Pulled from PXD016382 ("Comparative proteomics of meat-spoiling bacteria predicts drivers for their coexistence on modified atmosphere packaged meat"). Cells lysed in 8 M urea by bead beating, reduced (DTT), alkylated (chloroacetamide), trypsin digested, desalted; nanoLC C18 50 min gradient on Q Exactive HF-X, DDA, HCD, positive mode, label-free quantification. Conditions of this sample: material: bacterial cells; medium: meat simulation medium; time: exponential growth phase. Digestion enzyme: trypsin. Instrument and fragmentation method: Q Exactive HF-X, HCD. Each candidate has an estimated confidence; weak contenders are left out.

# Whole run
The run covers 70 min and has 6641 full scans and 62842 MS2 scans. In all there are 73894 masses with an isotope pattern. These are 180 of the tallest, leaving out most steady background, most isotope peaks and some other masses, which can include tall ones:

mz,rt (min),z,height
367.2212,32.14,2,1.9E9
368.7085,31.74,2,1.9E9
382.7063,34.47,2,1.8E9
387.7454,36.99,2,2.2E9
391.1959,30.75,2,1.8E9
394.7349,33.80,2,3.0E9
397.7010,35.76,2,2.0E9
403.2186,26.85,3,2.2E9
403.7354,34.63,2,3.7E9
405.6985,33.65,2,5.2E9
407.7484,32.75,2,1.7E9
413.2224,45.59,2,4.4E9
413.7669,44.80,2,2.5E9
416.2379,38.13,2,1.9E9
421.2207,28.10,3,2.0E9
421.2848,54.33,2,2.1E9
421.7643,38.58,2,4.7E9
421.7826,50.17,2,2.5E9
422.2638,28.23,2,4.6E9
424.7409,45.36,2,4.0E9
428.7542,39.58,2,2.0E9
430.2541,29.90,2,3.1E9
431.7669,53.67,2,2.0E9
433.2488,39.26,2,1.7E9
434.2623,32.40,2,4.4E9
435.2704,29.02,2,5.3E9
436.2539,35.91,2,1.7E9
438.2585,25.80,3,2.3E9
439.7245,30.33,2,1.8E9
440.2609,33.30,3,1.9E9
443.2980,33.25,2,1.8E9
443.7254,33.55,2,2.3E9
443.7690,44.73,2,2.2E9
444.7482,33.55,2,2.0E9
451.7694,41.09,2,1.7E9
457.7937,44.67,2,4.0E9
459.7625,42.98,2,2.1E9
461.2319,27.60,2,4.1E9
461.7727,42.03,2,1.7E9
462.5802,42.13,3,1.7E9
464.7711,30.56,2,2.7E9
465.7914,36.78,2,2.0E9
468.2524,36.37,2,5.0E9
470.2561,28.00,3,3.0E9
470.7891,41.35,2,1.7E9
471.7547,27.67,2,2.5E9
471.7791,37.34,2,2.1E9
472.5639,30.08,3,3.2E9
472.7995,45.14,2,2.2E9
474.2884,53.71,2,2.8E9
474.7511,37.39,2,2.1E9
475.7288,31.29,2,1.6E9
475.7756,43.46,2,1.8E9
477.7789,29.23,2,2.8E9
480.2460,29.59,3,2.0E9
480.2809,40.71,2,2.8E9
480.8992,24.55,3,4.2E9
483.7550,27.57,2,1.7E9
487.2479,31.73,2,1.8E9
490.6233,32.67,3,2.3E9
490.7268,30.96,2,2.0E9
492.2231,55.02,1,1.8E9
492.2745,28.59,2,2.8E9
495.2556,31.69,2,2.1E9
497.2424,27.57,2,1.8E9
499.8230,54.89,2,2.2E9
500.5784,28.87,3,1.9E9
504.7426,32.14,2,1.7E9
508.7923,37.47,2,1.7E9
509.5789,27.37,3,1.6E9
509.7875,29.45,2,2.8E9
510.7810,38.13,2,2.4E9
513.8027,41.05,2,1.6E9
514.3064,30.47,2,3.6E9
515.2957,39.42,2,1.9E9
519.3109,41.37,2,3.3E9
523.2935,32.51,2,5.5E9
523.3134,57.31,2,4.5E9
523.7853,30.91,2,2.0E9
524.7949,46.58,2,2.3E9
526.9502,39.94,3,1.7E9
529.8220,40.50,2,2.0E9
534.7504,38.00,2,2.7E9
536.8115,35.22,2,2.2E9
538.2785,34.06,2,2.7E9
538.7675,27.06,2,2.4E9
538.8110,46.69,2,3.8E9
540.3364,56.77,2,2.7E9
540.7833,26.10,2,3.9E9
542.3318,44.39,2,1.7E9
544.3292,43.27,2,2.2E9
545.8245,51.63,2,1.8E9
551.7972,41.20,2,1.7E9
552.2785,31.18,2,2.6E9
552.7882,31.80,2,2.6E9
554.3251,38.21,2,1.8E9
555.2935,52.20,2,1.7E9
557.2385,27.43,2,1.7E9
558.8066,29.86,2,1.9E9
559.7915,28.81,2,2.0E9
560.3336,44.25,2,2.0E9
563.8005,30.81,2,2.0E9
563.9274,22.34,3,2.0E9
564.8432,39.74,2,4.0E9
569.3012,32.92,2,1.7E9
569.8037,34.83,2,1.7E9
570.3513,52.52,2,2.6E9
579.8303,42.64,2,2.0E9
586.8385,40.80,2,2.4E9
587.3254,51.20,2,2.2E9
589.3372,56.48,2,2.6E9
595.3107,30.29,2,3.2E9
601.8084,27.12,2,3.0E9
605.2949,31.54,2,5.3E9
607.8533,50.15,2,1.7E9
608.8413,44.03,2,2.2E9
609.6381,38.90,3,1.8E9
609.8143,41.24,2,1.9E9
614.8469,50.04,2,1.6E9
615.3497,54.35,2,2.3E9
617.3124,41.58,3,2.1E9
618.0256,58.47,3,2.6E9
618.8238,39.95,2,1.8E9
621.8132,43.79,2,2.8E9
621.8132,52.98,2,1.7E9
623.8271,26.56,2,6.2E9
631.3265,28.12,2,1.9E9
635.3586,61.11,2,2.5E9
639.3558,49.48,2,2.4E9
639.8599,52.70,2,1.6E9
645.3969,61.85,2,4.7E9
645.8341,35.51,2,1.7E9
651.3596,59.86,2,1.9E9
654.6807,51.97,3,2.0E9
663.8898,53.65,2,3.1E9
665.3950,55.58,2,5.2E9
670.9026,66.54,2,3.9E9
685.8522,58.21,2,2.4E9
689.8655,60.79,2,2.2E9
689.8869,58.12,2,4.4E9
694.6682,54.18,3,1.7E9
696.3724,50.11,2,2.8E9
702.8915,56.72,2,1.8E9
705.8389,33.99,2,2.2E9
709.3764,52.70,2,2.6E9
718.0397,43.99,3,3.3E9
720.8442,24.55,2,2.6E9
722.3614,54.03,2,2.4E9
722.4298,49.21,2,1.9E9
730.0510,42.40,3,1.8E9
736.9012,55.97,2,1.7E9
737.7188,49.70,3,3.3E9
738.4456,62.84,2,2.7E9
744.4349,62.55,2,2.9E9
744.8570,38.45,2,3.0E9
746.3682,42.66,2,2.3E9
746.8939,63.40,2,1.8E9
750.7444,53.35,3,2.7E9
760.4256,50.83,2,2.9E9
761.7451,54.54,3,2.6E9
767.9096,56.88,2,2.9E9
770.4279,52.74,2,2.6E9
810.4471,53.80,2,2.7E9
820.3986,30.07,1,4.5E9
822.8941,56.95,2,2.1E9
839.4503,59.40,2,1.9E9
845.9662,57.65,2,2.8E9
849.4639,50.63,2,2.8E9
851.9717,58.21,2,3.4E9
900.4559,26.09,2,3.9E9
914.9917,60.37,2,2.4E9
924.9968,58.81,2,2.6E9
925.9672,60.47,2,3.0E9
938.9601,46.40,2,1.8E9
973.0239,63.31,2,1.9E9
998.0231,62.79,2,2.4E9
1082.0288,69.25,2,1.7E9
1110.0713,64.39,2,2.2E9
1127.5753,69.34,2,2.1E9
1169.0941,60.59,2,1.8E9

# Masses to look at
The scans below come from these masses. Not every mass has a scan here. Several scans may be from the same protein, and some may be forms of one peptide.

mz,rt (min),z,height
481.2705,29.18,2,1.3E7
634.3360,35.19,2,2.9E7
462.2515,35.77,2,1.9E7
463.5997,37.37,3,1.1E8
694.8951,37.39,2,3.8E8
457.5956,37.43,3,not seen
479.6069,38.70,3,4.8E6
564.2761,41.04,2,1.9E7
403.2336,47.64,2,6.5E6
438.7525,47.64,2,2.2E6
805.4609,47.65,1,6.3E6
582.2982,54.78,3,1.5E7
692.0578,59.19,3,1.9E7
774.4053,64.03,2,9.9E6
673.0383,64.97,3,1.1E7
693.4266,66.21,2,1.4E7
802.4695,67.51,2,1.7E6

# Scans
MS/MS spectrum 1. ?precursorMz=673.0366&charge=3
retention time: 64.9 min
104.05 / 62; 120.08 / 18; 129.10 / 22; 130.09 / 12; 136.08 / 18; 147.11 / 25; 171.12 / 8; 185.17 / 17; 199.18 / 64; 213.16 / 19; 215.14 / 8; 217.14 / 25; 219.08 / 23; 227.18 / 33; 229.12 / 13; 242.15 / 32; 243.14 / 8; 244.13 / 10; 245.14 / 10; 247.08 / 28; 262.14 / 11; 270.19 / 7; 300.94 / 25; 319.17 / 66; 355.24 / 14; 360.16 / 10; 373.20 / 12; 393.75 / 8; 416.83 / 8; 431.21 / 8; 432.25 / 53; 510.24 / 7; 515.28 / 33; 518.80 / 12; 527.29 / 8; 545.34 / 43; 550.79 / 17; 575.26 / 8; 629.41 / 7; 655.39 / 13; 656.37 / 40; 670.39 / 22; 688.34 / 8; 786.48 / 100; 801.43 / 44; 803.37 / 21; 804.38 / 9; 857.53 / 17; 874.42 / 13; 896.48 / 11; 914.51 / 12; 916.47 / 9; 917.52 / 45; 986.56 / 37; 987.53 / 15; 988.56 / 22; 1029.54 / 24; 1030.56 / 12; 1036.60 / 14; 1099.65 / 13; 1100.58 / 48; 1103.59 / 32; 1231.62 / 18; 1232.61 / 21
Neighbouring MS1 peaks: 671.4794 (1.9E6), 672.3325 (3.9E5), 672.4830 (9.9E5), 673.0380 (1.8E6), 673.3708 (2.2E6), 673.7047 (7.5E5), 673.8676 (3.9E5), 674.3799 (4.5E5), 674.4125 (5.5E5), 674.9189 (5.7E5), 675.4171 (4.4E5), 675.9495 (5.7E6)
Putative IDs:
  LLDKAEMLDAMIQIIGDK: 99%
Protein: Transcriptional regulator CtsR (RAK27_12120, A0AAW9JRM4)
Fragment ions:
104.05 / 62 = immonium M; 120.08 / 18 = ?; 129.10 / 22 = y1-H2O; 130.09 / 12 = y1-NH3; 136.08 / 18 = ?; 147.11 / 25 = y1; 171.12 / 8 = int(IG); 185.17 / 17 = ?; 199.18 / 64 = a2; 213.16 / 19 = ?; 215.14 / 8 = ?; 217.14 / 25 = int(ML-CO); 219.08 / 23 = ?; 227.18 / 33 = b2; 229.12 / 13 = int(LD); 242.15 / 32 = int(IQ); 243.14 / 8 = ?; 244.13 / 10 = y2-H2O; 245.14 / 10 = int(ML); 247.08 / 28 = ?; 262.14 / 11 = y2; 270.19 / 7 = ?; 300.94 / 25 = ?; 319.17 / 66 = y3; 355.24 / 14 = int(IQI); 360.16 / 10 = int(MLD); 373.20 / 12 = ?; 393.75 / 8 = y7(2+); 416.83 / 8 = ?; 431.21 / 8 = int(MLDA); 432.25 / 53 = y4; 510.24 / 7 = ?; 515.28 / 33 = b9(2+); 518.80 / 12 = ?; 527.29 / 8 = ?; 545.34 / 43 = y5; 550.79 / 17 = b10(2+); 575.26 / 8 = ?; 629.41 / 7 = ?; 655.39 / 13 = y6-H2O; 656.37 / 40 = y6-NH3; 670.39 / 22 = b6; 688.34 / 8 = ?; 786.48 / 100 = y7; 801.43 / 44 = b7; 803.37 / 21 = ?; 804.38 / 9 = ?; 857.53 / 17 = ?; 874.42 / 13 = ?; 896.48 / 11 = ?; 914.51 / 12 = b8; 916.47 / 9 = ?; 917.52 / 45 = y8; 986.56 / 37 = ?; 987.53 / 15 = ?; 988.56 / 22 = y9; 1029.54 / 24 = b9; 1030.56 / 12 = ?; 1036.60 / 14 = ?; 1099.65 / 13 = ?; 1100.58 / 48 = b10; 1103.59 / 32 = y10; 1231.62 / 18 = b11; 1232.61 / 21 = b11 iso1

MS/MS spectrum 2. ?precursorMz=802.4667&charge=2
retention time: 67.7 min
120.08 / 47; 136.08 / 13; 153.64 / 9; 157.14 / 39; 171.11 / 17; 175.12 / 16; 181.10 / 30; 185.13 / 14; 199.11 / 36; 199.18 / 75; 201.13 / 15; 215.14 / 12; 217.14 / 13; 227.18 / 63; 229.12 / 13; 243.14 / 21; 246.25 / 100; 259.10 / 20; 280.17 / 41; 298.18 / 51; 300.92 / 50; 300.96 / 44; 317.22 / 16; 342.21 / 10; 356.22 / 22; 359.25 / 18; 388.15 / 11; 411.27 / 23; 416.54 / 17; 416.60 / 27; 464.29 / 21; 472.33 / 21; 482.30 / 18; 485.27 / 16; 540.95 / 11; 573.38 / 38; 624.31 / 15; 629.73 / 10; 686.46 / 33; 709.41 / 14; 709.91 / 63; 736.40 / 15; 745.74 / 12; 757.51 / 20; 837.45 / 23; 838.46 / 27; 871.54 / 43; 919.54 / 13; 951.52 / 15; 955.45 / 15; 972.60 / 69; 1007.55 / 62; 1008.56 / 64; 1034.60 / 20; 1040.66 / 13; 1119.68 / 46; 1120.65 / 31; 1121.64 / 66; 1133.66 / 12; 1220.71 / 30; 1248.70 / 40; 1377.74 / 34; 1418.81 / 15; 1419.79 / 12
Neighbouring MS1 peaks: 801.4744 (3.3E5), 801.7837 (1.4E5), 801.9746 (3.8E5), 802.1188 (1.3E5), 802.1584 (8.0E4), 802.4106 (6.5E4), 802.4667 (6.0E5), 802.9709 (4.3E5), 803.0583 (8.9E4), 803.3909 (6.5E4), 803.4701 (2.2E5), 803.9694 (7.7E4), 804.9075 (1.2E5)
Putative IDs:
  LLEEFTNALTLALR: 99%
Protein: ATP synthase subunit a (atpB, A0AAW9JX47)
Fragment ions:
120.08 / 47 = immonium F; 136.08 / 13 = ?; 153.64 / 9 = ?; 157.14 / 39 = ?; 171.11 / 17 = ?; 175.12 / 16 = y1; 181.10 / 30 = ?; 185.13 / 14 = ?; 199.11 / 36 = ?; 199.18 / 75 = a2; 201.13 / 15 = ?; 215.14 / 12 = ?; 217.14 / 13 = ?; 227.18 / 63 = b2; 229.12 / 13 = ?; 243.14 / 21 = ?; 246.25 / 100 = ?; 259.10 / 20 = ?; 280.17 / 41 = ?; 298.18 / 51 = ?; 300.92 / 50 = ?; 300.96 / 44 = ?; 317.22 / 16 = ?; 342.21 / 10 = y3-NH3; 356.22 / 22 = b3; 359.25 / 18 = y3; 388.15 / 11 = ?; 411.27 / 23 = ?; 416.54 / 17 = ?; 416.60 / 27 = ?; 464.29 / 21 = ?; 472.33 / 21 = y4; 482.30 / 18 = ?; 485.27 / 16 = b4; 540.95 / 11 = ?; 573.38 / 38 = y5; 624.31 / 15 = ?; 629.73 / 10 = ?; 686.46 / 33 = y6; 709.41 / 14 = ?; 709.91 / 63 = ?; 736.40 / 15 = ?; 745.74 / 12 = ?; 757.51 / 20 = y7; 837.45 / 23 = ?; 838.46 / 27 = ?; 871.54 / 43 = y8; 919.54 / 13 = ?; 951.52 / 15 = ?; 955.45 / 15 = ?; 972.60 / 69 = y9; 1007.55 / 62 = ?; 1008.56 / 64 = ?; 1034.60 / 20 = ?; 1040.66 / 13 = ?; 1119.68 / 46 = y10; 1120.65 / 31 = ?; 1121.64 / 66 = ?; 1133.66 / 12 = ?; 1220.71 / 30 = ?; 1248.70 / 40 = y11; 1377.74 / 34 = y12; 1418.81 / 15 = ?; 1419.79 / 12 = ?

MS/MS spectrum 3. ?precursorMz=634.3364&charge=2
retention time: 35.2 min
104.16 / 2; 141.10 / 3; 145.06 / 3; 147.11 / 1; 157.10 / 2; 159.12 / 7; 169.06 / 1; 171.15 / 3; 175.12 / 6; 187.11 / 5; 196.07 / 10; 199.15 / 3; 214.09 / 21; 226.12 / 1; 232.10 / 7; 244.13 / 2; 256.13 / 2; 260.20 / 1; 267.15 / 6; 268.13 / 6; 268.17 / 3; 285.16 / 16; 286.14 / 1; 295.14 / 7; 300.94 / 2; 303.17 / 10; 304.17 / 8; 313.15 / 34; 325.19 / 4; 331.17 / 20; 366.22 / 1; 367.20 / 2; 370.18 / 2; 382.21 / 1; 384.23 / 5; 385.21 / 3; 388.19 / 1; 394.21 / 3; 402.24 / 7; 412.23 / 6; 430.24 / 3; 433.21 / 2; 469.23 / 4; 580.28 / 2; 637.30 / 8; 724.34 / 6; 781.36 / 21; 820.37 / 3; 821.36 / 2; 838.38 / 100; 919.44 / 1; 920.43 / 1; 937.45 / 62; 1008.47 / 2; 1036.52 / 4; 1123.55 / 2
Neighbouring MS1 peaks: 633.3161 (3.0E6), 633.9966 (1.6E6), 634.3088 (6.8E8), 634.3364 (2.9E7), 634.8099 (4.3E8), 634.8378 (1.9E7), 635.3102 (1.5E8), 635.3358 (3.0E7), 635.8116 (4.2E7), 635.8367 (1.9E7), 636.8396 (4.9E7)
Putative IDs: unassigned

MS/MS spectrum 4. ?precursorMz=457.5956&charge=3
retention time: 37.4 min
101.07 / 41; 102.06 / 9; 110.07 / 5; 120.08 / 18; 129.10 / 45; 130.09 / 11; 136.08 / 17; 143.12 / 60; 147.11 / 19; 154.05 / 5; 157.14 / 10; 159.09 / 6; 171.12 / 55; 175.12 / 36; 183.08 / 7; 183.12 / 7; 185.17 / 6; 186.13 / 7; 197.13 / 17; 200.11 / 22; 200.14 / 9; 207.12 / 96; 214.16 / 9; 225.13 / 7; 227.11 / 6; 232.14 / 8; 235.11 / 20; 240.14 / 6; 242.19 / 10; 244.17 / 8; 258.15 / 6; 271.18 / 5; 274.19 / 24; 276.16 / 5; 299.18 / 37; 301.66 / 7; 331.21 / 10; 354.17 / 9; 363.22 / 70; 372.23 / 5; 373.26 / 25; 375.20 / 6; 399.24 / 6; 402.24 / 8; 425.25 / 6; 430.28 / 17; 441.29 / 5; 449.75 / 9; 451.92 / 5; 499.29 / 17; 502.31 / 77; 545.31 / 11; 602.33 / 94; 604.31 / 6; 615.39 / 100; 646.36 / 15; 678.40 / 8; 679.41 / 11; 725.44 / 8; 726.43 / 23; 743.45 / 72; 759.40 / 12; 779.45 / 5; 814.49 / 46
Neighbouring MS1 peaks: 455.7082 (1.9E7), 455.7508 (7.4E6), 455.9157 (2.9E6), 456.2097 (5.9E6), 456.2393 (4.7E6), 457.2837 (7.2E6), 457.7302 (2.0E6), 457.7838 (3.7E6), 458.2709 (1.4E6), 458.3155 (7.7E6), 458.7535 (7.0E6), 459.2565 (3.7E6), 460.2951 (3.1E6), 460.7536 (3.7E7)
Putative IDs: unidentified

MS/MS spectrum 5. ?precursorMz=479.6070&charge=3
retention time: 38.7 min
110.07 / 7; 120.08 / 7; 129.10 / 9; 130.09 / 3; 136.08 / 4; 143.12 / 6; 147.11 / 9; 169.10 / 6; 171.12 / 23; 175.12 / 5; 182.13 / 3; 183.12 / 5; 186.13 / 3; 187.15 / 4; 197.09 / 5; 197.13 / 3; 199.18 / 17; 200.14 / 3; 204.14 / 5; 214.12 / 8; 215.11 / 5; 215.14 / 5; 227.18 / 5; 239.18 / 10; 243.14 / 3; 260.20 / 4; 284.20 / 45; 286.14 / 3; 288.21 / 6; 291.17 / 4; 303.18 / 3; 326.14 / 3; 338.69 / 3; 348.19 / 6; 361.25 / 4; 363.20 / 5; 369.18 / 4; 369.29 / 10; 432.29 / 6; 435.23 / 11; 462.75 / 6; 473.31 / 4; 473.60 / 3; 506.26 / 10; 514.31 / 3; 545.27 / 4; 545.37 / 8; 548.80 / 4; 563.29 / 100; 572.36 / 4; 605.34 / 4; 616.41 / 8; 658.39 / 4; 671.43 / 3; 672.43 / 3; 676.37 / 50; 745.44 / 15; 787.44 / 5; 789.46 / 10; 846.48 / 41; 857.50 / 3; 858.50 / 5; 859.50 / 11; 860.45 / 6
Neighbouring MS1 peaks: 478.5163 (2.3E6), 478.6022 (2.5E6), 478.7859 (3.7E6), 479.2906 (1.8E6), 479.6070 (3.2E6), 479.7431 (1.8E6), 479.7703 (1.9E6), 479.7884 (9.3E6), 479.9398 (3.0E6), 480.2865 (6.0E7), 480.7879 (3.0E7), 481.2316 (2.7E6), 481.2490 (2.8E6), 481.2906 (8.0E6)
Putative IDs:
  KGDYIAILGASGSGK: 90%
Fragment ions:
110.07 / 7 = ?; 120.08 / 7 = ?; 129.10 / 9 = y1-H2O; 130.09 / 3 = y1-NH3; 136.08 / 4 = immonium Y; 143.12 / 6 = ?; 147.11 / 9 = y1; 169.10 / 6 = b2-NH3; 171.12 / 23 = ?; 175.12 / 5 = ?; 182.13 / 3 = ?; 183.12 / 5 = ?; 186.13 / 3 = b2; 187.15 / 4 = ?; 197.09 / 5 = ?; 197.13 / 3 = ?; 199.18 / 17 = ?; 200.14 / 3 = ?; 204.14 / 5 = y2; 214.12 / 8 = ?; 215.11 / 5 = ?; 215.14 / 5 = ?; 227.18 / 5 = ?; 239.18 / 10 = ?; 243.14 / 3 = ?; 260.20 / 4 = ?; 284.20 / 45 = int(ILG); 286.14 / 3 = ?; 288.21 / 6 = ?; 291.17 / 4 = y3; 303.18 / 3 = ?; 326.14 / 3 = ?; 338.69 / 3 = y8(2+); 348.19 / 6 = y4; 361.25 / 4 = ?; 363.20 / 5 = ?; 369.18 / 4 = ?; 369.29 / 10 = ?; 432.29 / 6 = ?; 435.23 / 11 = y5; 462.75 / 6 = ?; 473.31 / 4 = ?; 473.60 / 3 = precursor-H2O(3+); 506.26 / 10 = y6; 514.31 / 3 = ?; 545.27 / 4 = y7-H2O; 545.37 / 8 = ?; 548.80 / 4 = ?; 563.29 / 100 = y7; 572.36 / 4 = ?; 605.34 / 4 = ?; 616.41 / 8 = ?; 658.39 / 4 = ?; 671.43 / 3 = ?; 672.43 / 3 = ?; 676.37 / 50 = y8; 745.44 / 15 = ?; 787.44 / 5 = ?; 789.46 / 10 = y9; 846.48 / 41 = ?; 857.50 / 3 = ?; 858.50 / 5 = ?; 859.50 / 11 = ?; 860.45 / 6 = ?

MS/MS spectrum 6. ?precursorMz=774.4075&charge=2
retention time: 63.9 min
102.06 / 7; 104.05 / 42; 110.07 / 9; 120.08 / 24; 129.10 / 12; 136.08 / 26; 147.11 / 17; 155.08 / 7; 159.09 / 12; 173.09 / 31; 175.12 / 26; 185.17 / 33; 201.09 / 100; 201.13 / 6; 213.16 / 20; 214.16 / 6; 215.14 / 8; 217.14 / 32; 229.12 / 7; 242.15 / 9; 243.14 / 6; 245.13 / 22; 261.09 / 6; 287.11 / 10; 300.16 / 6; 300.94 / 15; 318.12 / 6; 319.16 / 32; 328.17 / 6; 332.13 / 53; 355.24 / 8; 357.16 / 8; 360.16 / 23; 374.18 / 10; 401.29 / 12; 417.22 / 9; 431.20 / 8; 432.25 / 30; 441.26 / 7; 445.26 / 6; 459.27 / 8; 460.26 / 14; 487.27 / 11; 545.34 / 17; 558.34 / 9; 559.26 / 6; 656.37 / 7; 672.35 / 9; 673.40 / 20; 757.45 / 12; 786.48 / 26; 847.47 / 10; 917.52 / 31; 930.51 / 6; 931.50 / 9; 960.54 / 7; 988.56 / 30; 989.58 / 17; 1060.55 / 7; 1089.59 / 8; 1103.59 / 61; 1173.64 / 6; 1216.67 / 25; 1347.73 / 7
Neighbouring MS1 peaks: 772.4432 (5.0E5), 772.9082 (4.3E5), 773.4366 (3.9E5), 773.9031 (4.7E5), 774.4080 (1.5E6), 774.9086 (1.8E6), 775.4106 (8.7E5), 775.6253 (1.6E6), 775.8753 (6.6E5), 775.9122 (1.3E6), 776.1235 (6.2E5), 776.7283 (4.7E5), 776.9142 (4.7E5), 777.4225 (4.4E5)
Relative to scan 1, the neutral mass is about 469.29 Da lighter. Recurring here: scan 1's y1, y3, y4, y5, y7, y8, y9 and y10. Moved by the same mass: that scan's b7 to 332.13 (b3 here).
Putative IDs:
  AEMLDAMIQIIGDK: 99%
Protein: Transcriptional regulator CtsR (RAK27_12120, A0AAW9JRM4)
Fragment ions:
102.06 / 7 = immonium E; 104.05 / 42 = immonium M; 110.07 / 9 = ?; 120.08 / 24 = ?; 129.10 / 12 = y1-H2O; 136.08 / 26 = ?; 147.11 / 17 = y1; 155.08 / 7 = ?; 159.09 / 12 = ?; 173.09 / 31 = a2; 175.12 / 26 = ?; 185.17 / 33 = ?; 201.09 / 100 = b2; 201.13 / 6 = int(LD-CO); 213.16 / 20 = ?; 214.16 / 6 = int(IQ-CO); 215.14 / 8 = ?; 217.14 / 32 = int(ML-CO); 229.12 / 7 = int(LD); 242.15 / 9 = int(IQ); 243.14 / 6 = ?; 245.13 / 22 = int(ML); 261.09 / 6 = int(EM); 287.11 / 10 = ?; 300.16 / 6 = int(LDA); 300.94 / 15 = ?; 318.12 / 6 = int(DAM); 319.16 / 32 = y3; 328.17 / 6 = ?; 332.13 / 53 = b3; 355.24 / 8 = int(IQI); 357.16 / 8 = ?; 360.16 / 23 = int(MLD); 374.18 / 10 = int(EML); 401.29 / 12 = ?; 417.22 / 9 = ?; 431.20 / 8 = int(MLDA); 432.25 / 30 = y4; 441.26 / 7 = ?; 445.26 / 6 = ?; 459.27 / 8 = y8(2+); 460.26 / 14 = ?; 487.27 / 11 = ?; 545.34 / 17 = y5; 558.34 / 9 = ?; 559.26 / 6 = ?; 656.37 / 7 = y6-NH3; 672.35 / 9 = ?; 673.40 / 20 = y6; 757.45 / 12 = ?; 786.48 / 26 = y7; 847.47 / 10 = ?; 917.52 / 31 = y8; 930.51 / 6 = ?; 931.50 / 9 = ?; 960.54 / 7 = ?; 988.56 / 30 = y9; 989.58 / 17 = ?; 1060.55 / 7 = ?; 1089.59 / 8 = ?; 1103.59 / 61 = y10; 1173.64 / 6 = ?; 1216.67 / 25 = y11; 1347.73 / 7 = y12

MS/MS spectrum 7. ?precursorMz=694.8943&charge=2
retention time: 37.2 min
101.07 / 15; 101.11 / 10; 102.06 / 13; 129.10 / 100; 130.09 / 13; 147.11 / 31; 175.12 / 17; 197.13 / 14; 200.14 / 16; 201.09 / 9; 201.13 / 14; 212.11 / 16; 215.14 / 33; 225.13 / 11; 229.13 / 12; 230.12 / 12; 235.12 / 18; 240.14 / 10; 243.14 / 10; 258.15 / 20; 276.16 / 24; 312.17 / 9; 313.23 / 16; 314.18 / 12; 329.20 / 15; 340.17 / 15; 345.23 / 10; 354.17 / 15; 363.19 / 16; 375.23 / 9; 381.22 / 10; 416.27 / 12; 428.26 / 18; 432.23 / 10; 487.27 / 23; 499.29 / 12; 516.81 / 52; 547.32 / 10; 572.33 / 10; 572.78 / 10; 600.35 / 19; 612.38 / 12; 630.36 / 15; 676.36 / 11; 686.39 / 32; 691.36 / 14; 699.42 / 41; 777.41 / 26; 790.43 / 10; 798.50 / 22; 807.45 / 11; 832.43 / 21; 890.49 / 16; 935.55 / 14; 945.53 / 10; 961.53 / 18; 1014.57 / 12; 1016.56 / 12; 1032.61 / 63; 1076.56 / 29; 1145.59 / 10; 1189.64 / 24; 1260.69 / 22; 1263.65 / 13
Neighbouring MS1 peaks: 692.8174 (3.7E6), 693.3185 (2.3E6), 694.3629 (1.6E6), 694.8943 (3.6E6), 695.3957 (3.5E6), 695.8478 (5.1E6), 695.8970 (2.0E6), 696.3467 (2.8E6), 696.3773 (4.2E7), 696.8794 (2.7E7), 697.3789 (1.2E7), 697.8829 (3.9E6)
Putative IDs:
  KAIDAITETAVEK: 99%
Protein: Trigger factor (tig, A0AAW9JRS1)
Fragment ions:
101.07 / 15 = ?; 101.11 / 10 = a1; 102.06 / 13 = immonium E; 129.10 / 100 = y1-H2O; 130.09 / 13 = y1-NH3; 147.11 / 31 = y1; 175.12 / 17 = ?; 197.13 / 14 = ?; 200.14 / 16 = b2; 201.09 / 9 = ?; 201.13 / 14 = ?; 212.11 / 16 = ?; 215.14 / 33 = ?; 225.13 / 11 = ?; 229.13 / 12 = ?; 230.12 / 12 = ?; 235.12 / 18 = ?; 240.14 / 10 = ?; 243.14 / 10 = ?; 258.15 / 20 = y2-H2O; 276.16 / 24 = y2; 312.17 / 9 = ?; 313.23 / 16 = b3; 314.18 / 12 = ?; 329.20 / 15 = ?; 340.17 / 15 = ?; 345.23 / 10 = ?; 354.17 / 15 = ?; 363.19 / 16 = ?; 375.23 / 9 = y3; 381.22 / 10 = ?; 416.27 / 12 = ?; 428.26 / 18 = b4; 432.23 / 10 = ?; 487.27 / 23 = ?; 499.29 / 12 = b5; 516.81 / 52 = ?; 547.32 / 10 = y5; 572.33 / 10 = ?; 572.78 / 10 = ?; 600.35 / 19 = ?; 612.38 / 12 = b6; 630.36 / 15 = ?; 676.36 / 11 = y6; 686.39 / 32 = precursor-NH3(2+); 691.36 / 14 = ?; 699.42 / 41 = ?; 777.41 / 26 = y7; 790.43 / 10 = ?; 798.50 / 22 = ?; 807.45 / 11 = ?; 832.43 / 21 = ?; 890.49 / 16 = y8; 935.55 / 14 = ?; 945.53 / 10 = ?; 961.53 / 18 = y9; 1014.57 / 12 = b10; 1016.56 / 12 = ?; 1032.61 / 63 = ?; 1076.56 / 29 = y10; 1145.59 / 10 = ?; 1189.64 / 24 = y11; 1260.69 / 22 = y12; 1263.65 / 13 = ?
Probable co-eluting peptide: EIEALNQQVSEK (2+), giving 243.14 = b2, 363.19 = y3, 832.43 = y7, 1016.56 = y9, 1145.59 = y10

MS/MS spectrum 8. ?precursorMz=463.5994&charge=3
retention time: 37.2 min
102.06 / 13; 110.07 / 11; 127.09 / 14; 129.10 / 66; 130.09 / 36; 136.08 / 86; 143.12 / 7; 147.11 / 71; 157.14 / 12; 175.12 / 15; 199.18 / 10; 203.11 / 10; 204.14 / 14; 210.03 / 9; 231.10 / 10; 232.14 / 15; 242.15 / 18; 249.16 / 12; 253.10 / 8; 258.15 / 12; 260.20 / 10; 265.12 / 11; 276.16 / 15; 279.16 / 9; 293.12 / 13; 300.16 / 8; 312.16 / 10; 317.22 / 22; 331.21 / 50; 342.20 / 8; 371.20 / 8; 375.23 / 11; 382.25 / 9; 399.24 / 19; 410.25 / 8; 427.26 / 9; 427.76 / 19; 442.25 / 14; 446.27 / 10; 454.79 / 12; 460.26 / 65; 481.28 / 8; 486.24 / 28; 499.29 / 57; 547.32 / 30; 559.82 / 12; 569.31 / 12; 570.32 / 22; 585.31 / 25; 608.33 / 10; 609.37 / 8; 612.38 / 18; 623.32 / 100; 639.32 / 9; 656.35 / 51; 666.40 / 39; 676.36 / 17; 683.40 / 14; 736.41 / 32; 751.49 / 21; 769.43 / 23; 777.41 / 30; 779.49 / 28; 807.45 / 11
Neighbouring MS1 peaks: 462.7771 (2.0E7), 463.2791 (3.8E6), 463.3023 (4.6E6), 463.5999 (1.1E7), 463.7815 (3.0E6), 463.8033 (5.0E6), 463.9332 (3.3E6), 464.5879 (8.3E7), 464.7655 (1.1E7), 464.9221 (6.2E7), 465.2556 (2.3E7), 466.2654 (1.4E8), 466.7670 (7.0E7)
Same neutral mass as scan 7, in a different charge state and at about the same time. Recurring here: that scan's b5, b6, y1, y2, y3, y5, y6 and y7.
Putative IDs:
  KAIDAITETAVEK: 99%
Protein: Trigger factor (tig, A0AAW9JRS1)
Fragment ions:
102.06 / 13 = immonium E; 110.07 / 11 = ?; 127.09 / 14 = ?; 129.10 / 66 = y1-H2O; 130.09 / 36 = y1-NH3; 136.08 / 86 = ?; 143.12 / 7 = ?; 147.11 / 71 = y1; 157.14 / 12 = ?; 175.12 / 15 = ?; 199.18 / 10 = ?; 203.11 / 10 = ?; 204.14 / 14 = ?; 210.03 / 9 = ?; 231.10 / 10 = ?; 232.14 / 15 = ?; 242.15 / 18 = ?; 249.16 / 12 = ?; 253.10 / 8 = ?; 258.15 / 12 = y2-H2O; 260.20 / 10 = ?; 265.12 / 11 = ?; 276.16 / 15 = y2; 279.16 / 9 = ?; 293.12 / 13 = ?; 300.16 / 8 = int(AID); 312.16 / 10 = ?; 317.22 / 22 = ?; 331.21 / 50 = ?; 342.20 / 8 = ?; 371.20 / 8 = ?; 375.23 / 11 = y3; 382.25 / 9 = ?; 399.24 / 19 = ?; 410.25 / 8 = b4-H2O; 427.26 / 9 = ?; 427.76 / 19 = ?; 442.25 / 14 = ?; 446.27 / 10 = y4; 454.79 / 12 = ?; 460.26 / 65 = ?; 481.28 / 8 = b5-H2O; 486.24 / 28 = ?; 499.29 / 57 = b5; 547.32 / 30 = y5; 559.82 / 12 = ?; 569.31 / 12 = ?; 570.32 / 22 = ?; 585.31 / 25 = ?; 608.33 / 10 = ?; 609.37 / 8 = ?; 612.38 / 18 = b6; 623.32 / 100 = ?; 639.32 / 9 = ?; 656.35 / 51 = ?; 666.40 / 39 = ?; 676.36 / 17 = y6; 683.40 / 14 = ?; 736.41 / 32 = ?; 751.49 / 21 = ?; 769.43 / 23 = ?; 777.41 / 30 = y7; 779.49 / 28 = ?; 807.45 / 11 = ?

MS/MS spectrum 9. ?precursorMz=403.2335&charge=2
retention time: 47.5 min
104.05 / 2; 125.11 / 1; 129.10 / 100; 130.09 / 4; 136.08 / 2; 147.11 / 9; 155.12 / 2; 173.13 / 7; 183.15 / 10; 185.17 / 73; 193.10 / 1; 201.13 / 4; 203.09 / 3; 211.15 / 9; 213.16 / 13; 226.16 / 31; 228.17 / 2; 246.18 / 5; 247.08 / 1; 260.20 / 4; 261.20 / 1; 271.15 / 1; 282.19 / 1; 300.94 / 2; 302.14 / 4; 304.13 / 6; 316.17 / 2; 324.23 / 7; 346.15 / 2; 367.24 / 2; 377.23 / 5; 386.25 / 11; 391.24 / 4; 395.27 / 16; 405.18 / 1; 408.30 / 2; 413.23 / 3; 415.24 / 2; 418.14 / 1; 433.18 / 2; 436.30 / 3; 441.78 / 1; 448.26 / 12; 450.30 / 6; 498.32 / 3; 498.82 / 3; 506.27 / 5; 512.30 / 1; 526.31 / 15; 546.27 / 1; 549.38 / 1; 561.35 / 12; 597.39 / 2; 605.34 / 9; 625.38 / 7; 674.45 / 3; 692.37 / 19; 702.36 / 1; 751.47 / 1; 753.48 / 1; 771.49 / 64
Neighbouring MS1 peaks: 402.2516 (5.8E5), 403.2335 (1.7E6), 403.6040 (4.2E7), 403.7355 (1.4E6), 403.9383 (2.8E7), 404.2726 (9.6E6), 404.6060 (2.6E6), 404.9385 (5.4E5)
Putative IDs:
  LSVDMLK: 90%
Protein: Trigger factor (tig, A0AAW9JRS1)
Fragment ions:
104.05 / 2 = immonium M; 125.11 / 1 = ?; 129.10 / 100 = y1-H2O; 130.09 / 4 = y1-NH3; 136.08 / 2 = ?; 147.11 / 9 = y1; 155.12 / 2 = ?; 173.13 / 7 = a2; 183.15 / 10 = ?; 185.17 / 73 = ?; 193.10 / 1 = ?; 201.13 / 4 = b2; 203.09 / 3 = ?; 211.15 / 9 = ?; 213.16 / 13 = ?; 226.16 / 31 = ?; 228.17 / 2 = ?; 246.18 / 5 = ?; 247.08 / 1 = ?; 260.20 / 4 = y2; 261.20 / 1 = ?; 271.15 / 1 = ?; 282.19 / 1 = b3-H2O; 300.94 / 2 = ?; 302.14 / 4 = ?; 304.13 / 6 = ?; 316.17 / 2 = ?; 324.23 / 7 = ?; 346.15 / 2 = ?; 367.24 / 2 = ?; 377.23 / 5 = ?; 386.25 / 11 = ?; 391.24 / 4 = y3; 395.27 / 16 = ?; 405.18 / 1 = ?; 408.30 / 2 = ?; 413.23 / 3 = ?; 415.24 / 2 = ?; 418.14 / 1 = ?; 433.18 / 2 = ?; 436.30 / 3 = ?; 441.78 / 1 = ?; 448.26 / 12 = ?; 450.30 / 6 = ?; 498.32 / 3 = ?; 498.82 / 3 = ?; 506.27 / 5 = y4; 512.30 / 1 = ?; 526.31 / 15 = ?; 546.27 / 1 = b5; 549.38 / 1 = ?; 561.35 / 12 = ?; 597.39 / 2 = ?; 605.34 / 9 = y5; 625.38 / 7 = ?; 674.45 / 3 = ?; 692.37 / 19 = y6; 702.36 / 1 = ?; 751.47 / 1 = ?; 753.48 / 1 = ?; 771.49 / 64 = ?

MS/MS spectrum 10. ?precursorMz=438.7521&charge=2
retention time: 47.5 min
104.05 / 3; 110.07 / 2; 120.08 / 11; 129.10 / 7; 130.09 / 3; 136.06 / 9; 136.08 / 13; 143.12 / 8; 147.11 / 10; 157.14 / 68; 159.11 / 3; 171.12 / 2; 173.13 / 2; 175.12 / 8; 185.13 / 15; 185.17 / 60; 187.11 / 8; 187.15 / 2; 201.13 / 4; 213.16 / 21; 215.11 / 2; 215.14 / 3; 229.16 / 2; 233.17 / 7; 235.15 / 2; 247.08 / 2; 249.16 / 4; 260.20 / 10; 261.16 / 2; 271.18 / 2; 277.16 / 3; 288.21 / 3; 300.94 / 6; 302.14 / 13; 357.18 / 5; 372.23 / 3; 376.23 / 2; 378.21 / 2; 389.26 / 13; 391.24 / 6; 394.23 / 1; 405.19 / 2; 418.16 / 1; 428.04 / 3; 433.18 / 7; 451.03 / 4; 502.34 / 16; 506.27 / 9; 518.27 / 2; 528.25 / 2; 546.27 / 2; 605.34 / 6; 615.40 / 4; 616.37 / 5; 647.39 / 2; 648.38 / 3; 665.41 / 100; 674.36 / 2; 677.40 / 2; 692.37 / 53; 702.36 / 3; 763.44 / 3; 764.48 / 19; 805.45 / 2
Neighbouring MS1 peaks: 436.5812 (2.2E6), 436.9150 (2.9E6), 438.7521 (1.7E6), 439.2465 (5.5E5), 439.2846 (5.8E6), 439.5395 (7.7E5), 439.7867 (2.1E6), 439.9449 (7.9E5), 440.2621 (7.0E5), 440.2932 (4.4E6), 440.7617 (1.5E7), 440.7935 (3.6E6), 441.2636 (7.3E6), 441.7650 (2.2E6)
Relative to scan 9, this peptide measures about 71.04 Da heavier. The two peak together, so the shorter may have broken off the longer in the ion source. Recurring here: that scan's y1, y2, y3, y4, y5 and y6.
Putative IDs:
  ALSVDMLK: 99%
Protein: Trigger factor (tig, A0AAW9JRS1)
Fragment ions:
104.05 / 3 = immonium M; 110.07 / 2 = ?; 120.08 / 11 = ?; 129.10 / 7 = y1-H2O; 130.09 / 3 = y1-NH3; 136.06 / 9 = ?; 136.08 / 13 = ?; 143.12 / 8 = ?; 147.11 / 10 = y1; 157.14 / 68 = a2; 159.11 / 3 = ?; 171.12 / 2 = ?; 173.13 / 2 = ?; 175.12 / 8 = ?; 185.13 / 15 = b2; 185.17 / 60 = ?; 187.11 / 8 = ?; 187.15 / 2 = ?; 201.13 / 4 = ?; 213.16 / 21 = ?; 215.11 / 2 = ?; 215.14 / 3 = ?; 229.16 / 2 = ?; 233.17 / 7 = ?; 235.15 / 2 = ?; 247.08 / 2 = ?; 249.16 / 4 = ?; 260.20 / 10 = y2; 261.16 / 2 = ?; 271.18 / 2 = ?; 277.16 / 3 = ?; 288.21 / 3 = ?; 300.94 / 6 = ?; 302.14 / 13 = int(SVD); 357.18 / 5 = ?; 372.23 / 3 = ?; 376.23 / 2 = ?; 378.21 / 2 = ?; 389.26 / 13 = ?; 391.24 / 6 = y3; 394.23 / 1 = y7-H2O(2+); 405.19 / 2 = ?; 418.16 / 1 = ?; 428.04 / 3 = ?; 433.18 / 7 = int(SVDM); 451.03 / 4 = ?; 502.34 / 16 = ?; 506.27 / 9 = y4; 518.27 / 2 = ?; 528.25 / 2 = ?; 546.27 / 2 = ?; 605.34 / 6 = y5; 615.40 / 4 = ?; 616.37 / 5 = ?; 647.39 / 2 = ?; 648.38 / 3 = ?; 665.41 / 100 = ?; 674.36 / 2 = y6-H2O; 677.40 / 2 = ?; 692.37 / 53 = y6; 702.36 / 3 = ?; 763.44 / 3 = ?; 764.48 / 19 = ?; 805.45 / 2 = y7

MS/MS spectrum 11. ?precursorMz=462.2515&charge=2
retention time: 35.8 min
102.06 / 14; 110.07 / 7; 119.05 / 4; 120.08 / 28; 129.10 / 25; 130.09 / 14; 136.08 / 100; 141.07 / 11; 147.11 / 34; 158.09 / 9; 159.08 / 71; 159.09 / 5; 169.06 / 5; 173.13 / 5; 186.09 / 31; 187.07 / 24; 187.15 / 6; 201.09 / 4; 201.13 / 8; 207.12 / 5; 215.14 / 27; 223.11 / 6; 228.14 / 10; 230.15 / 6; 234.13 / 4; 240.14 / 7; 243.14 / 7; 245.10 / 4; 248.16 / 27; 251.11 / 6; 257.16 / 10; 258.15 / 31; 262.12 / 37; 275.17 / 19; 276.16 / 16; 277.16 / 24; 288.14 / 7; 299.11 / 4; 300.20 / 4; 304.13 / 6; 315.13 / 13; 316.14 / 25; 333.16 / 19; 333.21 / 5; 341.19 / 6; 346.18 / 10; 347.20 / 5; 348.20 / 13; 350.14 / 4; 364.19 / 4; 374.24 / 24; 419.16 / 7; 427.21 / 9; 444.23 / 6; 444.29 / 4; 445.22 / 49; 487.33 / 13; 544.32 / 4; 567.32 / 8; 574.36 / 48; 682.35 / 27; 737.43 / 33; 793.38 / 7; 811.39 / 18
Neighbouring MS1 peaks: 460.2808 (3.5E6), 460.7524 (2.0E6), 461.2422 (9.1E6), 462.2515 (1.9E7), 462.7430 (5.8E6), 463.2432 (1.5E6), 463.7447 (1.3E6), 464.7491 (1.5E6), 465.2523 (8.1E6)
Putative IDs:
  DAYSIVQK: 99%
Protein: Transcriptional regulator CtsR (RAK27_12120, A0AAW9JRM4)
Fragment ions:
102.06 / 14 = ?; 110.07 / 7 = ?; 119.05 / 4 = ?; 120.08 / 28 = ?; 129.10 / 25 = y1-H2O; 130.09 / 14 = y1-NH3; 136.08 / 100 = immonium Y; 141.07 / 11 = ?; 147.11 / 34 = y1; 158.09 / 9 = ?; 159.08 / 71 = a2; 159.09 / 5 = ?; 169.06 / 5 = b2-H2O; 173.13 / 5 = int(SI-CO); 186.09 / 31 = ?; 187.07 / 24 = b2; 187.15 / 6 = ?; 201.09 / 4 = ?; 201.13 / 8 = int(SI); 207.12 / 5 = ?; 215.14 / 27 = ?; 223.11 / 6 = int(YS-CO); 228.14 / 10 = int(VQ); 230.15 / 6 = ?; 234.13 / 4 = ?; 240.14 / 7 = ?; 243.14 / 7 = ?; 245.10 / 4 = ?; 248.16 / 27 = ?; 251.11 / 6 = int(YS); 257.16 / 10 = y2-H2O; 258.15 / 31 = y2-NH3; 262.12 / 37 = ?; 275.17 / 19 = y2; 276.16 / 16 = ?; 277.16 / 24 = ?; 288.14 / 7 = ?; 299.11 / 4 = ?; 300.20 / 4 = int(SIV); 304.13 / 6 = ?; 315.13 / 13 = ?; 316.14 / 25 = ?; 333.16 / 19 = ?; 333.21 / 5 = ?; 341.19 / 6 = ?; 346.18 / 10 = int(YSI-H2O); 347.20 / 5 = ?; 348.20 / 13 = ?; 350.14 / 4 = b3; 364.19 / 4 = int(YSI); 374.24 / 24 = y3; 419.16 / 7 = b4-H2O; 427.21 / 9 = ?; 444.23 / 6 = ?; 444.29 / 4 = ?; 445.22 / 49 = ?; 487.33 / 13 = y4; 544.32 / 4 = ?; 567.32 / 8 = ?; 574.36 / 48 = y5; 682.35 / 27 = ?; 737.43 / 33 = y6; 793.38 / 7 = ?; 811.39 / 18 = ?

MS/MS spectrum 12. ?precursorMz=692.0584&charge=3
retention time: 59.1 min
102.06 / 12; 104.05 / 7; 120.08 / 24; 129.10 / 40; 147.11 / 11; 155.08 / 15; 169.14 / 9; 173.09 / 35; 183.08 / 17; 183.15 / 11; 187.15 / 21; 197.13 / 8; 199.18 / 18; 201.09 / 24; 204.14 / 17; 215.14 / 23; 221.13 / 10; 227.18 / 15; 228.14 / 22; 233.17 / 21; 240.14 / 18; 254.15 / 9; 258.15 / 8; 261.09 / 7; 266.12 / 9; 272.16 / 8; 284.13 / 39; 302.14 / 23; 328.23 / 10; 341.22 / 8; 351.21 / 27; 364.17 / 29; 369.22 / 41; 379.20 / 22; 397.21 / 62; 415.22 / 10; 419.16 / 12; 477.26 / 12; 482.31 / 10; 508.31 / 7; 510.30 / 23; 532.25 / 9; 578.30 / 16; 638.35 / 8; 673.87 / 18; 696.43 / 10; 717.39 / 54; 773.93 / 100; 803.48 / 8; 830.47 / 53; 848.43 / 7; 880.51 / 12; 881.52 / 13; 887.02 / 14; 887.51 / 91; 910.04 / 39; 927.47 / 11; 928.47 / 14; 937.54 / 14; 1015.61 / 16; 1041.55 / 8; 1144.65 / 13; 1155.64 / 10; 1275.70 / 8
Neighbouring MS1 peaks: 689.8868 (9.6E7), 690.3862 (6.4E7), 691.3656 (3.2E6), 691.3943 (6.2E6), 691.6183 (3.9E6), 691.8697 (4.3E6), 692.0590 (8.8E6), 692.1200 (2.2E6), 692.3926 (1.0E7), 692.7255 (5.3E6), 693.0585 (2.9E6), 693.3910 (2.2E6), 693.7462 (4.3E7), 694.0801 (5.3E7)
Putative IDs:
  EATLILSAMEKPVLTLC[Carbamidomethyl]GK: 99%
Protein: Transcriptional regulator CtsR (RAK27_12120, A0AAW9JRM4)
Fragment ions:
102.06 / 12 = a1; 104.05 / 7 = immonium M; 120.08 / 24 = ?; 129.10 / 40 = y1-H2O; 147.11 / 11 = y1; 155.08 / 15 = ?; 169.14 / 9 = int(PV-CO); 173.09 / 35 = a2; 183.08 / 17 = b2-H2O; 183.15 / 11 = ?; 187.15 / 21 = int(TL-CO); 197.13 / 8 = int(PV); 199.18 / 18 = int(LI-CO); 201.09 / 24 = b2; 204.14 / 17 = y2; 215.14 / 23 = int(TL); 221.13 / 10 = ?; 227.18 / 15 = int(LI); 228.14 / 22 = ?; 233.17 / 21 = ?; 240.14 / 18 = int(EK-H2O); 254.15 / 9 = int(LSA-H2O); 258.15 / 8 = int(EK); 261.09 / 7 = int(ME); 266.12 / 9 = ?; 272.16 / 8 = int(LSA); 284.13 / 39 = b3-H2O; 302.14 / 23 = b3; 328.23 / 10 = int(TLI); 341.22 / 8 = ?; 351.21 / 27 = ?; 364.17 / 29 = y3; 369.22 / 41 = ?; 379.20 / 22 = ?; 397.21 / 62 = b4-H2O; 415.22 / 10 = b4; 419.16 / 12 = int(SAME); 477.26 / 12 = y4; 482.31 / 10 = ?; 508.31 / 7 = y9(2+); 510.30 / 23 = b5-H2O; 532.25 / 9 = ?; 578.30 / 16 = y5; 638.35 / 8 = y11(2+); 673.87 / 18 = y12(2+); 696.43 / 10 = ?; 717.39 / 54 = y13(2+); 773.93 / 100 = y14(2+); 803.48 / 8 = ?; 830.47 / 53 = y15(2+); 848.43 / 7 = ?; 880.51 / 12 = ?; 881.52 / 13 = ?; 887.02 / 14 = y16(2+); 887.51 / 91 = y8; 910.04 / 39 = ?; 927.47 / 11 = ?; 928.47 / 14 = ?; 937.54 / 14 = y17(2+); 1015.61 / 16 = y9; 1041.55 / 8 = b10-H2O; 1144.65 / 13 = y10; 1155.64 / 10 = ?; 1275.70 / 8 = y11

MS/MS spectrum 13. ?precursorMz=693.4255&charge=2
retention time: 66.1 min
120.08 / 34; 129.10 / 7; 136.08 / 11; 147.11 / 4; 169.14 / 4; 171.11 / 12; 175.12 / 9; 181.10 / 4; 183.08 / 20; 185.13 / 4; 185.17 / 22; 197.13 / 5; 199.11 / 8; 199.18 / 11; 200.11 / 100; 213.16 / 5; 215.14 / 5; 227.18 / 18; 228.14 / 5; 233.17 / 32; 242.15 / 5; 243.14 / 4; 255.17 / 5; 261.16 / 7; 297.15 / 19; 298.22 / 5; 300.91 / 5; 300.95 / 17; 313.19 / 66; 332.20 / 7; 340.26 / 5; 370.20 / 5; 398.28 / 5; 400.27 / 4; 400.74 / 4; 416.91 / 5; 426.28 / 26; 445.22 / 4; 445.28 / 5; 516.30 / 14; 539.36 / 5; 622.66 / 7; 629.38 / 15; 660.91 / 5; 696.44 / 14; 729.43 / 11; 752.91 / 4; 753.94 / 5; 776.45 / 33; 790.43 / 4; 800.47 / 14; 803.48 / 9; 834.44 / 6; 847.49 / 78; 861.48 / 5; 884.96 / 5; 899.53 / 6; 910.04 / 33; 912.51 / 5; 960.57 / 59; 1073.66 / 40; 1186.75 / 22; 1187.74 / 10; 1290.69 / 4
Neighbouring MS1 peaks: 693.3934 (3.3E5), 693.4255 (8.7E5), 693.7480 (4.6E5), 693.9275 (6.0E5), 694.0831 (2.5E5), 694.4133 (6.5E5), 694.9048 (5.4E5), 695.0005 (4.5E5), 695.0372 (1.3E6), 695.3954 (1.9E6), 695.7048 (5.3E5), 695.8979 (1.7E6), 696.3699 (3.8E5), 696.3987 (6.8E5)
Putative IDs:
  AQILIAFLNNLR: 99%
Protein: Transcriptional regulator CtsR (RAK27_12120, A0AAW9JRM4)
Fragment ions:
120.08 / 34 = immonium F; 129.10 / 7 = ?; 136.08 / 11 = ?; 147.11 / 4 = ?; 169.14 / 4 = ?; 171.11 / 12 = ?; 175.12 / 9 = y1; 181.10 / 4 = ?; 183.08 / 20 = b2-NH3; 185.13 / 4 = int(IA); 185.17 / 22 = ?; 197.13 / 5 = ?; 199.11 / 8 = ?; 199.18 / 11 = int(IL-CO); 200.11 / 100 = b2; 213.16 / 5 = ?; 215.14 / 5 = ?; 227.18 / 18 = int(IL); 228.14 / 5 = int(LN); 233.17 / 32 = int(FL-CO); 242.15 / 5 = int(QI); 243.14 / 4 = ?; 255.17 / 5 = ?; 261.16 / 7 = int(FL); 297.15 / 19 = ?; 298.22 / 5 = int(LIA); 300.91 / 5 = ?; 300.95 / 17 = ?; 313.19 / 66 = b3; 332.20 / 7 = ?; 340.26 / 5 = int(ILI); 370.20 / 5 = ?; 398.28 / 5 = a4; 400.27 / 4 = ?; 400.74 / 4 = ?; 416.91 / 5 = ?; 426.28 / 26 = b4; 445.22 / 4 = ?; 445.28 / 5 = ?; 516.30 / 14 = y4; 539.36 / 5 = b5; 622.66 / 7 = ?; 629.38 / 15 = y5; 660.91 / 5 = ?; 696.44 / 14 = ?; 729.43 / 11 = ?; 752.91 / 4 = ?; 753.94 / 5 = ?; 776.45 / 33 = y6; 790.43 / 4 = ?; 800.47 / 14 = ?; 803.48 / 9 = ?; 834.44 / 6 = ?; 847.49 / 78 = y7; 861.48 / 5 = ?; 884.96 / 5 = ?; 899.53 / 6 = ?; 910.04 / 33 = ?; 912.51 / 5 = ?; 960.57 / 59 = y8; 1073.66 / 40 = y9; 1186.75 / 22 = y10; 1187.74 / 10 = ?; 1290.69 / 4 = ?

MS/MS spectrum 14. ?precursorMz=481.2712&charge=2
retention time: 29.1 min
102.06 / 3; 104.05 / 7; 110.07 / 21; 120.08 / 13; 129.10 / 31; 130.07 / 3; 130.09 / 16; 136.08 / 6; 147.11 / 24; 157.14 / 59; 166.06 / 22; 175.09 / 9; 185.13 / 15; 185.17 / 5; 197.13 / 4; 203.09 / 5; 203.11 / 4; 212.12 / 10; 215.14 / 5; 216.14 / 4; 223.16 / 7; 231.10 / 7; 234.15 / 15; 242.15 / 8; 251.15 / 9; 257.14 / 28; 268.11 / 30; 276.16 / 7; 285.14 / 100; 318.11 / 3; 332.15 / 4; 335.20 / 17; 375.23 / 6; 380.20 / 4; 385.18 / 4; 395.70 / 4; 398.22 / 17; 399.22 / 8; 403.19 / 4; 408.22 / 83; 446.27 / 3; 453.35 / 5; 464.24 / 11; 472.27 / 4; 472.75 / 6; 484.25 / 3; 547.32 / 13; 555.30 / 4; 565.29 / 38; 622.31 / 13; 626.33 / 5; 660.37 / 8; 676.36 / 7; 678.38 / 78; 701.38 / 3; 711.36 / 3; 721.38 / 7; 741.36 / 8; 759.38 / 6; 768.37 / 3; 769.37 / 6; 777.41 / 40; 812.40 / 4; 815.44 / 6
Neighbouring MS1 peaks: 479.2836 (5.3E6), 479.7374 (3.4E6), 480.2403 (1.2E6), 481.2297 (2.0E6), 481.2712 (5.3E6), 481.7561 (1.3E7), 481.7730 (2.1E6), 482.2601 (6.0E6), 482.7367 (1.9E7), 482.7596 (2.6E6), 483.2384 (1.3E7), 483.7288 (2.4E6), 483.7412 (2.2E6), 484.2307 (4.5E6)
Relative to scan 7, this peptide measures about 427.25 Da lighter. Recurring here: scan 7's y1, y2, y3, y5, y6 and y7. Shifted by that mass: that scan's b6 to 185.13 (b2 here).
Putative IDs:
  AITETAVEK: 99%
Protein: Trigger factor (tig, A0AAW9JRS1)
Fragment ions:
102.06 / 3 = immonium E; 104.05 / 7 = ?; 110.07 / 21 = ?; 120.08 / 13 = ?; 129.10 / 31 = y1-H2O; 130.07 / 3 = ?; 130.09 / 16 = y1-NH3; 136.08 / 6 = ?; 147.11 / 24 = y1; 157.14 / 59 = a2; 166.06 / 22 = ?; 175.09 / 9 = ?; 185.13 / 15 = b2; 185.17 / 5 = ?; 197.13 / 4 = ?; 203.09 / 5 = ?; 203.11 / 4 = ?; 212.12 / 10 = ?; 215.14 / 5 = ?; 216.14 / 4 = ?; 223.16 / 7 = ?; 231.10 / 7 = ?; 234.15 / 15 = ?; 242.15 / 8 = ?; 251.15 / 9 = ?; 257.14 / 28 = ?; 268.11 / 30 = ?; 276.16 / 7 = y2; 285.14 / 100 = ?; 318.11 / 3 = ?; 332.15 / 4 = int(TET); 335.20 / 17 = ?; 375.23 / 6 = y3; 380.20 / 4 = y7-H2O(2+); 385.18 / 4 = ?; 395.70 / 4 = ?; 398.22 / 17 = ?; 399.22 / 8 = ?; 403.19 / 4 = int(TETA); 408.22 / 83 = ?; 446.27 / 3 = y4; 453.35 / 5 = ?; 464.24 / 11 = ?; 472.27 / 4 = precursor-H2O(2+); 472.75 / 6 = precursor-NH3(2+); 484.25 / 3 = ?; 547.32 / 13 = y5; 555.30 / 4 = ?; 565.29 / 38 = ?; 622.31 / 13 = ?; 626.33 / 5 = ?; 660.37 / 8 = ?; 676.36 / 7 = y6; 678.38 / 78 = ?; 701.38 / 3 = ?; 711.36 / 3 = ?; 721.38 / 7 = ?; 741.36 / 8 = ?; 759.38 / 6 = ?; 768.37 / 3 = ?; 769.37 / 6 = ?; 777.41 / 40 = y7; 812.40 / 4 = ?; 815.44 / 6 = ?

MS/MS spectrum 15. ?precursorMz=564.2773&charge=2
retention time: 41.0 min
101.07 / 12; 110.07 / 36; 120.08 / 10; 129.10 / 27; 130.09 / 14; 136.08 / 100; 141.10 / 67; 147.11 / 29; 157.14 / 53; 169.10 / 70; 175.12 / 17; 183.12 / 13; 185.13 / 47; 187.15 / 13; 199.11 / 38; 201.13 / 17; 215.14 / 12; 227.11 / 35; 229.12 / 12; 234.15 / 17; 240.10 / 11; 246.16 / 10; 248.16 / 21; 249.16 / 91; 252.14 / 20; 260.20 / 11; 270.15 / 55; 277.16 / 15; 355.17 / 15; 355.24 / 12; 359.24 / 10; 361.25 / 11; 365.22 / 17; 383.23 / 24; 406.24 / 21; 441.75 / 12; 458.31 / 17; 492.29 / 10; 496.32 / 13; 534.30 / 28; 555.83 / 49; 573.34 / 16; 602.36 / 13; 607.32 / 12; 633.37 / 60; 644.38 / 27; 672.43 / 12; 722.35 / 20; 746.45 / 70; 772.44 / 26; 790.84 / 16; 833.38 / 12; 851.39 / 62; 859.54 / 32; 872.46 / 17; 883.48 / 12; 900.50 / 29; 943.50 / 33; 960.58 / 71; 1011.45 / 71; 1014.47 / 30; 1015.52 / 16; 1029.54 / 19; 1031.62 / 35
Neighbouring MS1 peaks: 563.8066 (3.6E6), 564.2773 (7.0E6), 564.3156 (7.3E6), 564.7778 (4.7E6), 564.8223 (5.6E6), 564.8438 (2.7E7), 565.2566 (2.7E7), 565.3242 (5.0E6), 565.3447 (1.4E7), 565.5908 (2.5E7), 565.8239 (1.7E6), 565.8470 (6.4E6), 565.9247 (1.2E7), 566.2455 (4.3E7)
Putative IDs:
  LYEDDMLTK: 99%
Protein: Transcriptional regulator CtsR (RAK27_12120, A0AAW9JRM4)
Fragment ions:
101.07 / 12 = ?; 110.07 / 36 = ?; 120.08 / 10 = ?; 129.10 / 27 = y1-H2O; 130.09 / 14 = y1-NH3; 136.08 / 100 = immonium Y; 141.10 / 67 = ?; 147.11 / 29 = y1; 157.14 / 53 = ?; 169.10 / 70 = ?; 175.12 / 17 = ?; 183.12 / 13 = ?; 185.13 / 47 = ?; 187.15 / 13 = ?; 199.11 / 38 = ?; 201.13 / 17 = ?; 215.14 / 12 = ?; 227.11 / 35 = ?; 229.12 / 12 = ?; 234.15 / 17 = ?; 240.10 / 11 = ?; 246.16 / 10 = ?; 248.16 / 21 = y2; 249.16 / 91 = a2; 252.14 / 20 = ?; 260.20 / 11 = ?; 270.15 / 55 = ?; 277.16 / 15 = b2; 355.17 / 15 = ?; 355.24 / 12 = ?; 359.24 / 10 = ?; 361.25 / 11 = y3; 365.22 / 17 = ?; 383.23 / 24 = ?; 406.24 / 21 = ?; 441.75 / 12 = ?; 458.31 / 17 = ?; 492.29 / 10 = y4; 496.32 / 13 = ?; 534.30 / 28 = ?; 555.83 / 49 = ?; 573.34 / 16 = ?; 602.36 / 13 = ?; 607.32 / 12 = y5; 633.37 / 60 = ?; 644.38 / 27 = ?; 672.43 / 12 = ?; 722.35 / 20 = y6; 746.45 / 70 = ?; 772.44 / 26 = ?; 790.84 / 16 = ?; 833.38 / 12 = y7-H2O; 851.39 / 62 = y7; 859.54 / 32 = ?; 872.46 / 17 = ?; 883.48 / 12 = ?; 900.50 / 29 = ?; 943.50 / 33 = ?; 960.58 / 71 = ?; 1011.45 / 71 = ?; 1014.47 / 30 = ?; 1015.52 / 16 = ?; 1029.54 / 19 = ?; 1031.62 / 35 = ?

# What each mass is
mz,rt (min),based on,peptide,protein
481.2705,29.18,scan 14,AITETAVEK,tig
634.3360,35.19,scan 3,unassigned,-
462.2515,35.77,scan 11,DAYSIVQK,Transcriptional regulator CtsR (A0AAW9JRM4)
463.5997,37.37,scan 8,KAIDAITETAVEK,tig
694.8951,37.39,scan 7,KAIDAITETAVEK,tig
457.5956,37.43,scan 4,unassigned,-
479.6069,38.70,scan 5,KGDYIAILGASGSGK,-
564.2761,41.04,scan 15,LYEDDMLTK,Transcriptional regulator CtsR (A0AAW9JRM4)
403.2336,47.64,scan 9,LSVDMLK,tig
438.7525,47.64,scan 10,ALSVDMLK,tig
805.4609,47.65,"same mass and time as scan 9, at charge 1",LSVDMLK,tig
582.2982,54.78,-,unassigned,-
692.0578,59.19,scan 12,EATLILSAMEKPVLTLC[Carbamidomethyl]GK,Transcriptional regulator CtsR (A0AAW9JRM4)
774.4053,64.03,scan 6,AEMLDAMIQIIGDK,Transcriptional regulator CtsR (A0AAW9JRM4)
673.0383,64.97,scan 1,LLDKAEMLDAMIQIIGDK,Transcriptional regulator CtsR (A0AAW9JRM4)
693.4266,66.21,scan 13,AQILIAFLNNLR,Transcriptional regulator CtsR (A0AAW9JRM4)
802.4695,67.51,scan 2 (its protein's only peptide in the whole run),LLEEFTNALTLALR,atpB (rests on one peptide)

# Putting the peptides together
- Scans 1, 6, 11, 12, 13 and 15: 6 peptides of Transcriptional regulator CtsR (RAK27_12120, A0AAW9JRM4). These scans cover residues 75-92, 97-113, 115-133 and 140-151 of its 153 residues.
- Scans 7, 8, 9, 10 and 14: 4 peptides of Trigger factor (tig, A0AAW9JRS1). These scans cover residues 400-407 and 414-426 of its 426 residues.